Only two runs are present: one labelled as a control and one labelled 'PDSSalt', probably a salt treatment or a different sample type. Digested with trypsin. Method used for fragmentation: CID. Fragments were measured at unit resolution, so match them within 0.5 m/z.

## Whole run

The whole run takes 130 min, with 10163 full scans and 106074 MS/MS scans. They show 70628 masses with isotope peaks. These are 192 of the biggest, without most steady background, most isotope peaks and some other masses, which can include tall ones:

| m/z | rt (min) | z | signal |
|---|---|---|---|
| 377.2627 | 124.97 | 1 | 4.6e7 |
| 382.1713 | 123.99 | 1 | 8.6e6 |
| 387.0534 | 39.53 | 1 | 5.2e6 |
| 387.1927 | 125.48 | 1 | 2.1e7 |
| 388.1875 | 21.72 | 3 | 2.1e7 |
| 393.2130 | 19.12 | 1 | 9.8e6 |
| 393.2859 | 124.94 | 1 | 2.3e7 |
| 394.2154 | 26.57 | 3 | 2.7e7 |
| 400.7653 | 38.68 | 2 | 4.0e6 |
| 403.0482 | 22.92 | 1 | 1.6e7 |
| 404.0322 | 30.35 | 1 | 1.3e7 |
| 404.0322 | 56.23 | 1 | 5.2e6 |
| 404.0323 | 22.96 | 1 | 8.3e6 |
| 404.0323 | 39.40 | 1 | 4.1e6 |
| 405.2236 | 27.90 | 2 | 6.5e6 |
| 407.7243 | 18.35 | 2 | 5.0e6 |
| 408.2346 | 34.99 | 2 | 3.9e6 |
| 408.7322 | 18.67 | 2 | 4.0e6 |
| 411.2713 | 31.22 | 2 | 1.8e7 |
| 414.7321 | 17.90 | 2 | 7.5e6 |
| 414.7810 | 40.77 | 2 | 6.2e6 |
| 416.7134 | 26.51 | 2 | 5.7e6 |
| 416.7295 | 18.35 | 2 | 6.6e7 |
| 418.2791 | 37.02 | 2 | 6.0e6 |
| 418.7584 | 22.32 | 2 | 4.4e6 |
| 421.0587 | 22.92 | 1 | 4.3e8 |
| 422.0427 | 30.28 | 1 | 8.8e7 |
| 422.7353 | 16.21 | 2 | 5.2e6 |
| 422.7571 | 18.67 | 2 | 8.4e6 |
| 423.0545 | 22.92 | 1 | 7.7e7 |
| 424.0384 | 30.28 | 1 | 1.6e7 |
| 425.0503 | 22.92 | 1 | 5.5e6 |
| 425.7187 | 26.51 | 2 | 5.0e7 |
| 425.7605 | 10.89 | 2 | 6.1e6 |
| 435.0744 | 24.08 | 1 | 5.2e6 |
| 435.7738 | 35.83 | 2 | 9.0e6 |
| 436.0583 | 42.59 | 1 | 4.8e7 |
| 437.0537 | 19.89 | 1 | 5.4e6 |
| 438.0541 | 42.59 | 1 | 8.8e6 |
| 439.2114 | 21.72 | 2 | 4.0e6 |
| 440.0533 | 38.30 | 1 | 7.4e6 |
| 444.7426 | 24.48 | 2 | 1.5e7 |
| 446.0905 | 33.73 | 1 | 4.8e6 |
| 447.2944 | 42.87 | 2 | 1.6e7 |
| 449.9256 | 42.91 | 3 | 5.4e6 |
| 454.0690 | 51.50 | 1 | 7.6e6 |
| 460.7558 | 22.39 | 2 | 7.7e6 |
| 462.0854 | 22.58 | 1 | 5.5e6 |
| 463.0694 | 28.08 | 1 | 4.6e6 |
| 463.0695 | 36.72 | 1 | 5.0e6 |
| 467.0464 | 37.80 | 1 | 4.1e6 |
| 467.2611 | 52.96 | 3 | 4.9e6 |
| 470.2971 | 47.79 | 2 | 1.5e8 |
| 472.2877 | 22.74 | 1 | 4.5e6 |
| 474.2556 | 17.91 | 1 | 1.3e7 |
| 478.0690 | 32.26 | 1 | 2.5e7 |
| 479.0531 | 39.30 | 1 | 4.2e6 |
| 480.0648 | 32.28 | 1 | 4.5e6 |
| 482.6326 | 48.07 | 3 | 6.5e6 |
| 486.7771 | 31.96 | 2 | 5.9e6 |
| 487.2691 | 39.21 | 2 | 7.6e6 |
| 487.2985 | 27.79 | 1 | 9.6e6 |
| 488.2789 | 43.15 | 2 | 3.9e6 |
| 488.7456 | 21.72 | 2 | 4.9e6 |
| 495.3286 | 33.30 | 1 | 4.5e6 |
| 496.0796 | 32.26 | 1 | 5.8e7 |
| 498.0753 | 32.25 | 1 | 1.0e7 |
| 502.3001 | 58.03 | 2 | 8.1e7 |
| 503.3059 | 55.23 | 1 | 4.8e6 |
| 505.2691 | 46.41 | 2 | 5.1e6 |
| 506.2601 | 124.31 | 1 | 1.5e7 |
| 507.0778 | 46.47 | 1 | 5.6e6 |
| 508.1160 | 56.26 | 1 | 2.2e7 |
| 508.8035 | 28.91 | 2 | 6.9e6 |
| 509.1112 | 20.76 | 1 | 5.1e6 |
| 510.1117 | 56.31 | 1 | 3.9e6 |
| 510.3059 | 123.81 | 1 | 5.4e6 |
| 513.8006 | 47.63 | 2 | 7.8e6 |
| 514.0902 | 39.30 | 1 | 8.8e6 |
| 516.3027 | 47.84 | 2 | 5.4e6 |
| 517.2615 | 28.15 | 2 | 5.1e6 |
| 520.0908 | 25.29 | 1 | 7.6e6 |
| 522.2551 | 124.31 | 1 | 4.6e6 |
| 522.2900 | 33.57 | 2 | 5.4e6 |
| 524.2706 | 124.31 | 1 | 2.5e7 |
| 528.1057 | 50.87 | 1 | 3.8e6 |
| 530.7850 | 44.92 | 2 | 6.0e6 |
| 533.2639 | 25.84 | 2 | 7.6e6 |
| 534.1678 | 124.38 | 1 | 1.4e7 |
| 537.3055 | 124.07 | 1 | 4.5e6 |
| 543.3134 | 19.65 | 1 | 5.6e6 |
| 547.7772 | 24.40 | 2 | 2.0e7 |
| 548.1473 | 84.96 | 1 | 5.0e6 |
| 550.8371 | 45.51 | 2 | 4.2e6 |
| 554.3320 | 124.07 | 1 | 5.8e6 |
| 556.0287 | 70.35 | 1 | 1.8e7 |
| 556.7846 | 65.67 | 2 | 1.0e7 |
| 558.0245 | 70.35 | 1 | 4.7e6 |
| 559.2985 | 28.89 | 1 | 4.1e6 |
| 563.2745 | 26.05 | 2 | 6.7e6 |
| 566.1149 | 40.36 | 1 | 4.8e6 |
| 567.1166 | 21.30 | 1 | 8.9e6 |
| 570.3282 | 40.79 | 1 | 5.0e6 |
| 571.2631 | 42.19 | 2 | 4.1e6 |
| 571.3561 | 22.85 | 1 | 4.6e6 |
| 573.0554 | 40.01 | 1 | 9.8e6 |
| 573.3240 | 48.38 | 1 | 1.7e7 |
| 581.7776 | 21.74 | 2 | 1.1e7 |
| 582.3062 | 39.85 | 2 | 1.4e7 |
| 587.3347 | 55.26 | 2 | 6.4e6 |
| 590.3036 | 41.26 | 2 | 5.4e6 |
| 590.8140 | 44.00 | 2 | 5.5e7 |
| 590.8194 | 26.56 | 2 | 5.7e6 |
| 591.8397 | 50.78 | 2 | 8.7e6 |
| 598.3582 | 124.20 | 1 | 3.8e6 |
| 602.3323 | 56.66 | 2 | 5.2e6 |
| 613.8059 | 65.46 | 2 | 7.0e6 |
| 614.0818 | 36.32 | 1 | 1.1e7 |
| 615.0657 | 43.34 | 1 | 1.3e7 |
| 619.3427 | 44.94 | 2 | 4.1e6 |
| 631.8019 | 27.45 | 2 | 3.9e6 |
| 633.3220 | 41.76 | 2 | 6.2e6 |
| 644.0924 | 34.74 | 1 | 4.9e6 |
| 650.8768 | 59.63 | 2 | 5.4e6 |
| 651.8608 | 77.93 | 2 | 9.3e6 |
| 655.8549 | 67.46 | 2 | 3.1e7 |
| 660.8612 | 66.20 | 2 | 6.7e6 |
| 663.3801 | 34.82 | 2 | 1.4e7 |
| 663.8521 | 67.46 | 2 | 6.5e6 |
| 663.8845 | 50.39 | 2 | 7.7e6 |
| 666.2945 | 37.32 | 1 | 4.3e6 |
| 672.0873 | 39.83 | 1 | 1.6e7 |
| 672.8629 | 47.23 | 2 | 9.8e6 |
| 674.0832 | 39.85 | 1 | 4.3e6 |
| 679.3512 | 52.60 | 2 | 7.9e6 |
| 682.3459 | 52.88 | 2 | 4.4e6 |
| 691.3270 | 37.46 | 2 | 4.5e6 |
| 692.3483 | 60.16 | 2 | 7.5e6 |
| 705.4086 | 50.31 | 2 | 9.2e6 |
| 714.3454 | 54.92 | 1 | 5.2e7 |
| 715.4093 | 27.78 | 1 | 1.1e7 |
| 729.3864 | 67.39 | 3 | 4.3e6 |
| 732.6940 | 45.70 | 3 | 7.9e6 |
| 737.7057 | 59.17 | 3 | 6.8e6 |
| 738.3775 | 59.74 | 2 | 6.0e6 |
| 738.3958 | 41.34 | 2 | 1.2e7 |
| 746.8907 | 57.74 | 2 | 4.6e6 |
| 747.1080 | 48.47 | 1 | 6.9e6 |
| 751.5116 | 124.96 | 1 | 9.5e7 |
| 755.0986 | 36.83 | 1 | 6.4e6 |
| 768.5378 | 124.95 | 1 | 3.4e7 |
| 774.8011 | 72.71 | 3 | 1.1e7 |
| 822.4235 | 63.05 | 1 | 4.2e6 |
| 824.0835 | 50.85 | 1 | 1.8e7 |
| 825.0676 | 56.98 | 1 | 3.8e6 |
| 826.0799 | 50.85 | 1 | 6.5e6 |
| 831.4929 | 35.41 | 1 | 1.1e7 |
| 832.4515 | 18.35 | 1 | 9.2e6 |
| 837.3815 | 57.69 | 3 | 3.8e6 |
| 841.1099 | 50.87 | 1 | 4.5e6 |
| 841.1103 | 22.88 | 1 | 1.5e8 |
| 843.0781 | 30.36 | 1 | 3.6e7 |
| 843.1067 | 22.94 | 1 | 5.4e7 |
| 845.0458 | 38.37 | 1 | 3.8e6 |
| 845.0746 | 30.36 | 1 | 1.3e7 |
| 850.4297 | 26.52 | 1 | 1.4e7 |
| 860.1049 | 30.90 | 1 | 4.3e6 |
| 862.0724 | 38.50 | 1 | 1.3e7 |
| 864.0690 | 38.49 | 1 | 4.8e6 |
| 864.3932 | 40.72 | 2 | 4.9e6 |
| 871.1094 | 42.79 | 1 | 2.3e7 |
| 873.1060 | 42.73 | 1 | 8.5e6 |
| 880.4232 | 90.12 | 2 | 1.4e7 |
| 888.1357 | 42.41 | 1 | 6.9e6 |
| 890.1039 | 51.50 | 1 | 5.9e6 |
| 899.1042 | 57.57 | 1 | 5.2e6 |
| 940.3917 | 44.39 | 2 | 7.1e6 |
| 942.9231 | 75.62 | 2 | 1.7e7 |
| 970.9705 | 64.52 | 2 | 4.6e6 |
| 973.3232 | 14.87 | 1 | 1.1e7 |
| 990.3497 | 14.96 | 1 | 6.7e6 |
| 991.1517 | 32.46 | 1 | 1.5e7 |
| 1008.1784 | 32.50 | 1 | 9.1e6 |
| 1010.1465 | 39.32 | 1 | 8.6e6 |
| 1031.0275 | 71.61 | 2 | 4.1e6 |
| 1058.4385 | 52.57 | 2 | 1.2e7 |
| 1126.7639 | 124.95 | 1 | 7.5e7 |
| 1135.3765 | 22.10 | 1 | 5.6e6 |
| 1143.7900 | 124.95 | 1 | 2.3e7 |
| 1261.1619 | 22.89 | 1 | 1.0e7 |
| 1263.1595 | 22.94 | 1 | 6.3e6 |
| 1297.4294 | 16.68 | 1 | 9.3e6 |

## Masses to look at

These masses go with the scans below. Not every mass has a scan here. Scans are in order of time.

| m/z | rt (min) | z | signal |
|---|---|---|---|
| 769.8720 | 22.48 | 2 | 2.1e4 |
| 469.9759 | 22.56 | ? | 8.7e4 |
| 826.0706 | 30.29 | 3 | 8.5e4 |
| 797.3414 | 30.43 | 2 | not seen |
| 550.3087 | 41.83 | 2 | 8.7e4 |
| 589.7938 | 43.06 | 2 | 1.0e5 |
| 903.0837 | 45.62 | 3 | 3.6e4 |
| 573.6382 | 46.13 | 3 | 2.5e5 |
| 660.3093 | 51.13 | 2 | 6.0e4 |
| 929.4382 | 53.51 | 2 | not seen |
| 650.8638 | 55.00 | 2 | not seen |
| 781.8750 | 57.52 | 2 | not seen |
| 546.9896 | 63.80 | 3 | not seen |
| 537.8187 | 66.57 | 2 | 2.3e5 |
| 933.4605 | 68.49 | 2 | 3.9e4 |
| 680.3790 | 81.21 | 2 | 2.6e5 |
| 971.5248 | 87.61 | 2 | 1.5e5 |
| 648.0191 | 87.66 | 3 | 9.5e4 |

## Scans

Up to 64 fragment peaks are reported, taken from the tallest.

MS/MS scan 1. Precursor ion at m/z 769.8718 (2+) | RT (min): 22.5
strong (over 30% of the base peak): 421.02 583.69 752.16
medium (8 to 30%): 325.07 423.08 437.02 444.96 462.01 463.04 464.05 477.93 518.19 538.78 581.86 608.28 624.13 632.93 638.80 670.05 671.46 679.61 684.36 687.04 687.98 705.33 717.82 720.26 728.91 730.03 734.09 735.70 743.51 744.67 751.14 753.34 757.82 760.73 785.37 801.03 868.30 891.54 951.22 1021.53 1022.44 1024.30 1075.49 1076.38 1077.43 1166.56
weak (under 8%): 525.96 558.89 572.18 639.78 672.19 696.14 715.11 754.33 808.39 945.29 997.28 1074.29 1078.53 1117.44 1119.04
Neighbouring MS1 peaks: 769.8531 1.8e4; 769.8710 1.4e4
Peak annotations:
421.02  y(3) +NC(cam)K
518.19  y(4) +P
868.30  y(8)
997.28  y(9) +E
671.46  b(7)
1021.53  b(11)
572.18  y(5)-17
760.73  prec-18^2
1022.44  b(11) M+1
Candidate peptides:
1. AQASALEAHAAPNC(cam)K (0.90)

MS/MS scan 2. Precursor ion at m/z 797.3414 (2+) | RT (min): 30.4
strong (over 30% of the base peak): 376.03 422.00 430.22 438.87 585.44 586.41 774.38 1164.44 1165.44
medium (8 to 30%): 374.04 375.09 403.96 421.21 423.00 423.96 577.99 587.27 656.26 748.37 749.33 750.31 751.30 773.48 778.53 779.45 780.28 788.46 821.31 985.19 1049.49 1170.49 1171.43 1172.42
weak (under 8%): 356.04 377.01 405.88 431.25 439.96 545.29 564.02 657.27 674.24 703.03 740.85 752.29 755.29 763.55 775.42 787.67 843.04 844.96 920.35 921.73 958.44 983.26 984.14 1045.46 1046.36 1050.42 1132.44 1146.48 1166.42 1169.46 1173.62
Peak annotations:
430.22  y(4)
545.29  y(5) +D
674.24  y(6) +E
821.31  y(7) +F
958.44  y(8) +H
1045.46  y(9) +S
1132.44  y(10) +S
740.85  y(14)^2
773.48  b(8)
920.35  b(9) +F
1049.49  b(10) +E
1164.44  b(11) +D
656.26  y(6)-18
755.29  b(8)-18
1146.48  b(11)-18
788.46  prec-18^2
431.25  y(4) M+1
1046.36  y(9) M+1
1050.42  b(10) M+1
1165.44  b(11) M+1
Candidate peptides:
1. (ac)-ASSSSSSHFEDPSAR (0.99)

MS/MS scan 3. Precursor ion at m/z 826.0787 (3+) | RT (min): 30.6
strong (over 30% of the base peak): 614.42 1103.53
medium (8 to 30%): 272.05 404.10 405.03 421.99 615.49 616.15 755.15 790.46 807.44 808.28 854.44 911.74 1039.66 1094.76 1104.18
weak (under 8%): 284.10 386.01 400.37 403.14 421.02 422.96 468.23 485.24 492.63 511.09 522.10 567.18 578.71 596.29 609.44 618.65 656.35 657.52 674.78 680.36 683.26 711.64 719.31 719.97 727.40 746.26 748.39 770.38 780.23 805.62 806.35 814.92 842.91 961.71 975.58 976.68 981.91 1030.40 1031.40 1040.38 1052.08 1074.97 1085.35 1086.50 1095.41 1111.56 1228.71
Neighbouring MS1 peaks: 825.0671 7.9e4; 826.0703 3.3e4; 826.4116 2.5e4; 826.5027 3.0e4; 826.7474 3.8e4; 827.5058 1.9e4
Peak annotations:
272.05  y(2) +PR
400.37  y(3) +Q
656.35  y(5) +QQ
770.38  y(6) +N
1040.38  y(9) +AAQ
1111.56  y(10) +A
719.97  y(15)^2
748.39  y(16)^2 +G
805.62  y(17)^2 +N
485.24  b(4)
683.26  b(15)^2
1103.53  b(23)^2
468.23  b(4)-17
Candidate peptides:
1. SLQRPPTSNGAGAGAAAAQNQQQPR (0.90)

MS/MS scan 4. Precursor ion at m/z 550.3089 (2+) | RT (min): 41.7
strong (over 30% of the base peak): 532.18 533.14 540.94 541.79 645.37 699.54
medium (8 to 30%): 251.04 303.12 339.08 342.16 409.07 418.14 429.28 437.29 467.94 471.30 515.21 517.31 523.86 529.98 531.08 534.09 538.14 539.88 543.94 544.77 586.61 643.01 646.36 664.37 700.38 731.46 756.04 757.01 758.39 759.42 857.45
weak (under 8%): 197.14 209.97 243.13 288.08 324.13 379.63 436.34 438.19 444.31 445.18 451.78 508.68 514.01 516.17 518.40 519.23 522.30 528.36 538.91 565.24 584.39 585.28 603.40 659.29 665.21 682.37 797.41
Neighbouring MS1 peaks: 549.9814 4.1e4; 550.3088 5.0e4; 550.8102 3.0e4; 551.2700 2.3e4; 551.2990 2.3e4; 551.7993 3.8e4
Peak annotations:
303.12  y(2) +QR
418.14  y(3) +D
517.31  y(4) +V
645.37  y(5) +Q
758.39  y(6) +I
857.45  y(7) +V
429.28  y(7)^2
243.13  b(2) +EL
342.16  b(3) +V
682.37  b(6) +IQV
797.41  b(7) +D
324.13  b(3)-18
437.29  b(4)-18
565.24  b(5)-18
664.37  b(6)-18
540.94  prec-18^2
518.40  y(4) M+1
646.36  y(5) M+1
665.21  b(6)-18 M+1
759.42  y(6) M+1
Candidate peptides:
1. ELVIQVDQR (0.99)

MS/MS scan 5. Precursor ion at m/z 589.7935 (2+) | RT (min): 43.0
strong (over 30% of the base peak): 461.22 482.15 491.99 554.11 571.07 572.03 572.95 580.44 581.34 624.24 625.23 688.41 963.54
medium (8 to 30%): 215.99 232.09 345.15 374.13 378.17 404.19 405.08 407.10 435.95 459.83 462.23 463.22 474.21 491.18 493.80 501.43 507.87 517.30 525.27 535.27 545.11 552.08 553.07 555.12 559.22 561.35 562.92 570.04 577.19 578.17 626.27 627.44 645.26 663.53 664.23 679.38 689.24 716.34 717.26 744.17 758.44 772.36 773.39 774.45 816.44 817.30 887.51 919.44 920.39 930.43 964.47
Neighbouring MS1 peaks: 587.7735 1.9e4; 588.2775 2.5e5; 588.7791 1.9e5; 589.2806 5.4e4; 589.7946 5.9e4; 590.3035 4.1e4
Peak annotations:
232.09  y(2) +GR
688.41  y(6)
816.44  y(7) +Q
963.54  y(8) +F
482.15  y(8)^2
215.99  b(2) +TN
491.18  b(4) +FQ
930.43  b(8)-17
345.15  y(3) or b(3)-18
474.21  y(4) or b(4)-17
580.44  prec-18^2
689.24  y(6) M+1
817.30  y(7) M+1
964.47  y(8) M+1
Candidate peptides:
1. TNFQVDEIGR (0.99)

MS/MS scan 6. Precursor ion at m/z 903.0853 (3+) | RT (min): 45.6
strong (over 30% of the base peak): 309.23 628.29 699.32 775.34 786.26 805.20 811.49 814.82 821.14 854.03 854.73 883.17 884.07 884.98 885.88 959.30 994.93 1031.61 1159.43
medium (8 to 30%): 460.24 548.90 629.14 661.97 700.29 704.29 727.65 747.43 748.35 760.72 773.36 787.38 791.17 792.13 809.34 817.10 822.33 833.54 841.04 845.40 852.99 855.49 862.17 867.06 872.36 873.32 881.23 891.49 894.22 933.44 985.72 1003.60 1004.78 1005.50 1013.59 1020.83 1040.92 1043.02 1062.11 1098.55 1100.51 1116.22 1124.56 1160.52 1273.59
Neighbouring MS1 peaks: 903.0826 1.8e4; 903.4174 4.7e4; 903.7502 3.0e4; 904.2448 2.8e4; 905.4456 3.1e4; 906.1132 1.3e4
Peak annotations:
460.24  y(4)
628.29  y(6) +PA
699.32  y(7) +A
786.26  y(8) +S
933.44  y(9) +F
775.34  y(15)^2
959.30  y(19)^2
994.93  y(20)^2 +A
791.17  b(8)
1159.43  b(12)
1273.59  b(13) +N
809.34  b(16)^2 +QQS
1040.92  b(21)^2
1124.56  b(23)^2 +PA
1031.61  b(21)-18^2
629.14  y(6) M+1
700.29  y(7) M+1
787.38  y(8) M+1
Candidate peptides:
1. NC(cam)SAASEAPTAVNQQSSAFSAPAPSTR (0.90)

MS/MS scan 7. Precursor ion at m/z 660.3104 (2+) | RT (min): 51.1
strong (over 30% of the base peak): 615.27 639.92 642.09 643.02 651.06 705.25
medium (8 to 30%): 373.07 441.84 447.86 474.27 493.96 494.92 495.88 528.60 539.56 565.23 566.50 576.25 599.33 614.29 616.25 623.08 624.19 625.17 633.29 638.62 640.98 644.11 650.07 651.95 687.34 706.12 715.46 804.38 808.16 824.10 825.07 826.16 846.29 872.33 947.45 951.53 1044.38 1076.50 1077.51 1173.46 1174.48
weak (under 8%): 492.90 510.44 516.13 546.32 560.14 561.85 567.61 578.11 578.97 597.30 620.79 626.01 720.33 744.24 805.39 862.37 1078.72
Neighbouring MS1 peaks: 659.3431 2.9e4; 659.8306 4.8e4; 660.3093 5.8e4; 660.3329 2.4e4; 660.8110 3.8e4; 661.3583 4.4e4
Peak annotations:
576.25  y(5)
705.25  y(6) +E
804.38  y(7) +V
951.53  y(8) +F
516.13  b(5)
615.27  b(6) +V
744.24  b(7) +E
872.33  b(8) +Q
1044.38  b(10) +AT
1173.46  b(11) +E
597.30  b(6)-18
651.06  prec-18^2
616.25  b(6) M+1
706.12  y(6) M+1
805.39  y(7) M+1
1174.48  b(11) M+1
Candidate peptides:
1. EAPAFVEQATEQ (0.99)

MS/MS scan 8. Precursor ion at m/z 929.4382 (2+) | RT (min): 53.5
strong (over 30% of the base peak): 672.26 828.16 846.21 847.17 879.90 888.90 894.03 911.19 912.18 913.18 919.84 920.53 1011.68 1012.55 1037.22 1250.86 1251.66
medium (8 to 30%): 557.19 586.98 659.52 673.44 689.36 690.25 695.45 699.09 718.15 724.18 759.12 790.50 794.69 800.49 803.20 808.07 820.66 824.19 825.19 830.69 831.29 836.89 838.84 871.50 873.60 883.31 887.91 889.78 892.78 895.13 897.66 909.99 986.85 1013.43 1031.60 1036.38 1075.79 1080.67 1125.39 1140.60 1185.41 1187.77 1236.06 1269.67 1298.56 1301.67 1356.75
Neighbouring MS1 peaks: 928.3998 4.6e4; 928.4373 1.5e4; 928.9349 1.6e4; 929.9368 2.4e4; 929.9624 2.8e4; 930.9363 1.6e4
Peak annotations:
557.19  y(5)
672.26  y(6) +D
1011.68  y(9) +PEI
1140.60  y(10) +E
1356.75  y(12) +TD
808.07  y(14)^2 +EE
846.21  b(7)
1185.41  b(10) +PEI
689.36  a(6)
919.84  prec-18^2
673.44  y(6) M+1
847.17  b(7) M+1
Candidate peptides:
1. EIEETDEPEIDPEAIK selected as M+1 (0.65)

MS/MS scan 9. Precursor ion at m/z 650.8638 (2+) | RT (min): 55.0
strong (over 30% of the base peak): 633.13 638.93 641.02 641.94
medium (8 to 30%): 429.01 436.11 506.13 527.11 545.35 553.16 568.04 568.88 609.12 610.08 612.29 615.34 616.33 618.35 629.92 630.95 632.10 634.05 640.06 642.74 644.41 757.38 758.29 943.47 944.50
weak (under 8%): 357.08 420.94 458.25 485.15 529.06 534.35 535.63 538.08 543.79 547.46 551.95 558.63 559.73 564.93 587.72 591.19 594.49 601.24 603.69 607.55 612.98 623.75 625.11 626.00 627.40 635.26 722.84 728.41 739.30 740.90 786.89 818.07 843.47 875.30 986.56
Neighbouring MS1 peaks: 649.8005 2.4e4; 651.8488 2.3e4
Peak annotations:
458.25  y(4)
545.35  y(5) +S
644.41  y(6) +V
757.38  y(7) +I
986.56  y(10) +TGA
843.47  b(9)
627.40  y(6)-17
527.11  b(6)-17
641.94  prec-18^2
Candidate peptides:
1. QADTGAIVSVLAR (0.90)

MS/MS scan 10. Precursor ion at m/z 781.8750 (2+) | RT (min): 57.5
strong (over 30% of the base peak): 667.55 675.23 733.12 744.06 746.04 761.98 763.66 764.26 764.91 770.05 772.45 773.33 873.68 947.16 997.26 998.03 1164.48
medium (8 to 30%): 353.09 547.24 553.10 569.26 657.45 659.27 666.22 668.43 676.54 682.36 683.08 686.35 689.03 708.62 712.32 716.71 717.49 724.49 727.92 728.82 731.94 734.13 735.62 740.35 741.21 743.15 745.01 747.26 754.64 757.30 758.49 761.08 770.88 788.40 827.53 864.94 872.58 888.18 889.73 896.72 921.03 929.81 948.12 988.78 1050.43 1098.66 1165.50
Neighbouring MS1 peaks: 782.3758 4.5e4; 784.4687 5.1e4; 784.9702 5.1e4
Peak annotations:
547.24  y(5)
675.23  y(6) +Q
788.40  y(7) +L
1050.43  y(9) +DF
1164.48  y(10) +N
757.30  b(7)-18
772.45  prec-18^2
1165.50  y(10) M+1
Candidate peptides:
1. EVAVNDFLQADDAR (0.99)

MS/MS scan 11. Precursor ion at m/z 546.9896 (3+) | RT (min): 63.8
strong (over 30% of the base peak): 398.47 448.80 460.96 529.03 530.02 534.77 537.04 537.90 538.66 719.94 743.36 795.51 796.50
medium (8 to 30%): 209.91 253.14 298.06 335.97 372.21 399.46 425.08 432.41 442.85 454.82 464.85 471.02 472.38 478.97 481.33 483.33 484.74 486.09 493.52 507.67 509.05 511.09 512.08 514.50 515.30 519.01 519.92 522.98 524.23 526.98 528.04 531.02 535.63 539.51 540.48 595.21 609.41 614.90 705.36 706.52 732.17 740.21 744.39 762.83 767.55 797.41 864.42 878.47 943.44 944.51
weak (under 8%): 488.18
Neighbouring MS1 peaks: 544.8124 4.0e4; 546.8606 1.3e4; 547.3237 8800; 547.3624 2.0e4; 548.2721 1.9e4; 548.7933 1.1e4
Peak annotations: nothing assigned
Candidate peptides: unknown

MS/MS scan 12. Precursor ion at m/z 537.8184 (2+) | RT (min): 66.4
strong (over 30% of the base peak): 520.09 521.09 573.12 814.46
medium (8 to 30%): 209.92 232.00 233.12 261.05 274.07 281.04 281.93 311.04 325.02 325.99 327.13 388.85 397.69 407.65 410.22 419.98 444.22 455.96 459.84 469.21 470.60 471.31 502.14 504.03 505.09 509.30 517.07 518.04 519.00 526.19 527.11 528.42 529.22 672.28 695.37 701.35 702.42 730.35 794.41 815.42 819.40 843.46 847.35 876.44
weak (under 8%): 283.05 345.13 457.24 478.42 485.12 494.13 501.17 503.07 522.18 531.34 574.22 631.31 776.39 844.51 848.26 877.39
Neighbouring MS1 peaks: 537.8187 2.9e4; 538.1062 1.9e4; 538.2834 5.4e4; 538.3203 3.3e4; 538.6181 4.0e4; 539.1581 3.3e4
Peak annotations:
232.00  y(2) +GR
345.13  y(3) +L
444.22  y(4) +V
573.12  y(5) +E
701.35  y(6) +Q
814.46  y(7) +L
407.65  y(7)^2
261.05  b(2) +LF
502.14  b(4) +LQ
631.31  b(5) +E
730.35  b(6) +V
843.46  b(7) +L
327.13  y(3)-18
485.12  b(4)-17
233.12  a(2)
574.22  y(5) M+1
702.42  y(6) M+1
815.42  y(7) M+1
844.51  b(7) M+1
Candidate peptides:
1. LFLQEVLGR (0.99)

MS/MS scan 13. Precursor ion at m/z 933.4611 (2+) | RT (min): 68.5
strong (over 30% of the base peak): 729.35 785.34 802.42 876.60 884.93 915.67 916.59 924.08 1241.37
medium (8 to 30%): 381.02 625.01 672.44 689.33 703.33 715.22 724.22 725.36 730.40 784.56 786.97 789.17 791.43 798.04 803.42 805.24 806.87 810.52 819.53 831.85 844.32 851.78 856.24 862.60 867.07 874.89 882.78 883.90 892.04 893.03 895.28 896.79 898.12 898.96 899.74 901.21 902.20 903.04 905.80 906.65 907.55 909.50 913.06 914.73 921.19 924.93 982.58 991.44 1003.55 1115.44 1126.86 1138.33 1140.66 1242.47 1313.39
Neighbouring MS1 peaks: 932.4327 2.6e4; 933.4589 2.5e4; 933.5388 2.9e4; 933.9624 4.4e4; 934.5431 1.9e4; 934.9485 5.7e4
Peak annotations:
729.35  y(7)
844.32  y(8) +D
991.44  y(9) +F
1241.37  y(11) +SY
924.08  prec-18^2
730.40  y(7) M+1
1242.47  y(11) M+1
Candidate peptides:
1. LPEATLSYFDAPDGELK (0.90)

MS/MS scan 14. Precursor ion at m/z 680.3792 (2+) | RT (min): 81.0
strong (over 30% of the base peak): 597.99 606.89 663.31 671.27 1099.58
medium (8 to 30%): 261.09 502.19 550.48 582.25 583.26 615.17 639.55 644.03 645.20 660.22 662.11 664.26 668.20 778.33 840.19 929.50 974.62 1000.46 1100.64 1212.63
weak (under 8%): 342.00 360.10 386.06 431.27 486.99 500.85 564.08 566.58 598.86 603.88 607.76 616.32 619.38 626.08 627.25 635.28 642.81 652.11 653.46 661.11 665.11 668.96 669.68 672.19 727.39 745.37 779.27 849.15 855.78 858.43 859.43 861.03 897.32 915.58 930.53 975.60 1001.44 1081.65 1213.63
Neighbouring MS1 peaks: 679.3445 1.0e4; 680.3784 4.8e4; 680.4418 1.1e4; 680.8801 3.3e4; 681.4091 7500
Peak annotations:
261.09  y(2) +LE
360.10  y(3) +V
431.27  y(4) +A
502.19  y(5) +A
615.17  y(6) +L
778.33  y(7) +Y
974.62  y(9) +PV
386.06  b(5)
582.25  b(7) +PV
745.37  b(8) +Y
858.43  b(9) +L
929.50  b(10) +A
1000.46  b(11) +A
1099.58  b(12) +V
1212.63  b(13) +L
727.39  b(8)-18
1081.65  b(12)-18
671.27  prec-18^2
779.27  y(7) M+1
930.53  b(10) M+1
975.60  y(9) M+1
1001.44  b(11) M+1
1100.64  b(12) M+1
1213.63  b(13) M+1
Candidate peptides:
1. VGTGAPVYLAAVLE (0.99)

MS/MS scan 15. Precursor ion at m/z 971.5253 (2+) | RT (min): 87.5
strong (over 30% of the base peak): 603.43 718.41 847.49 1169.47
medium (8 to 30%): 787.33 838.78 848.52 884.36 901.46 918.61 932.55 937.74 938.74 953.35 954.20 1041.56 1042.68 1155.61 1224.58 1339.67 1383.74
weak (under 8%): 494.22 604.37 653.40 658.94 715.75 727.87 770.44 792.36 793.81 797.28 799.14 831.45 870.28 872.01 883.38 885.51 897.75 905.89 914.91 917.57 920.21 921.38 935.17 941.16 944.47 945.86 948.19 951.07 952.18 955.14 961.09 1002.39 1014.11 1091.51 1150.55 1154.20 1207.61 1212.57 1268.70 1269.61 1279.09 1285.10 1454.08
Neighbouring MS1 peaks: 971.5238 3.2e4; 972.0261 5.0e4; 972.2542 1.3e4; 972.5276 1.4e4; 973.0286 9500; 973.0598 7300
Peak annotations:
603.43  y(5)
718.41  y(6) +D
831.45  y(7) +I
944.47  y(8) +L
1041.56  y(9) +P
1155.61  y(10) +N
1268.70  y(11) +L
1383.74  y(12) +D
847.49  y(15)^2 +PNV
787.33  b(7)
901.46  b(8) +N
1224.58  b(11) +PLI
1339.67  b(12) +D
770.44  b(7)-17
883.38  b(8)-18
884.36  b(8)-17
1207.61  b(11)-17
604.37  y(5) M+1
885.51  b(8)-17 M+1
1042.68  y(9) M+1
Candidate peptides:
1. FTPNVDLNPLIDPLFAR (0.99)

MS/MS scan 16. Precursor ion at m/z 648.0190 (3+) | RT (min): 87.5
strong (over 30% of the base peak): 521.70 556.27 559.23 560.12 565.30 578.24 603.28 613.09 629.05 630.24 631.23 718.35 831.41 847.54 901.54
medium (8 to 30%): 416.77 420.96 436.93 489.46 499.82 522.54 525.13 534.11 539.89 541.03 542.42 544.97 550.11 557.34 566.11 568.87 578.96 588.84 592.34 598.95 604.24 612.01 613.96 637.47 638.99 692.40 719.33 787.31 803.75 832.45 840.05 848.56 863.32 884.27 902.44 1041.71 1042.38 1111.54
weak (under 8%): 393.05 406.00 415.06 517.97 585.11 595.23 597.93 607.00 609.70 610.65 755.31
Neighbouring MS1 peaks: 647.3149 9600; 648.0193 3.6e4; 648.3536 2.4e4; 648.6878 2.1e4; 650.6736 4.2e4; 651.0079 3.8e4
Same neutral mass as scan 15, in a different charge state and at about the same time. Shared peaks include scan 15's b(7), b(8), y(5), y(6), y(7), y(9) and y(15)^2.
Peak annotations:
393.05  y(3) +FAR
603.28  y(5) +PL
718.35  y(6) +D
831.41  y(7) +I
1041.71  y(9) +PL
521.70  y(9)^2
578.24  y(10)^2 +N
692.40  y(12)^2 +DL
847.54  y(15)^2 +PNV
559.23  b(5)
787.31  b(7) +DL
901.54  b(8) +N
499.82  b(9)^2 +P
1111.54  b(10) +L
556.27  b(10)^2
613.09  b(11)^2 +I
840.05  b(15)-18^2
719.33  y(6) M+1
832.45  y(7) M+1
902.44  b(8) M+1
Candidate peptides:
1. FTPNVDLNPLIDPLFAR (0.99)

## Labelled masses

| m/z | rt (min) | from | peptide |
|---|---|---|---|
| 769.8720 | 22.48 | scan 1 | AQASALEAHAAPNC(cam)K |
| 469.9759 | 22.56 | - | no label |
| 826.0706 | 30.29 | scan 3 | SLQRPPTSNGAGAGAAAAQNQQQPR |
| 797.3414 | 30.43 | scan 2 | (ac)-ASSSSSSHFEDPSAR |
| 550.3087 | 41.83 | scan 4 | ELVIQVDQR |
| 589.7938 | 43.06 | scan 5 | TNFQVDEIGR |
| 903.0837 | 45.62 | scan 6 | NC(cam)SAASEAPTAVNQQSSAFSAPAPSTR |
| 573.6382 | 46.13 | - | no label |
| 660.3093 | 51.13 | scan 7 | EAPAFVEQATEQ |
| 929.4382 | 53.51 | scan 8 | EIEETDEPEIDPEAIK selected as M+1 (uncertain) |
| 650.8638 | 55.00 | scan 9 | QADTGAIVSVLAR |
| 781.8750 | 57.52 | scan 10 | EVAVNDFLQADDAR |
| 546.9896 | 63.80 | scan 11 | no label |
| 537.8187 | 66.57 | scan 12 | LFLQEVLGR |
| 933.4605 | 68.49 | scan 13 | LPEATLSYFDAPDGELK |
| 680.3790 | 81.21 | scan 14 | VGTGAPVYLAAVLE |
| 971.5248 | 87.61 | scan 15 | FTPNVDLNPLIDPLFAR |
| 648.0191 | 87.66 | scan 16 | FTPNVDLNPLIDPLFAR |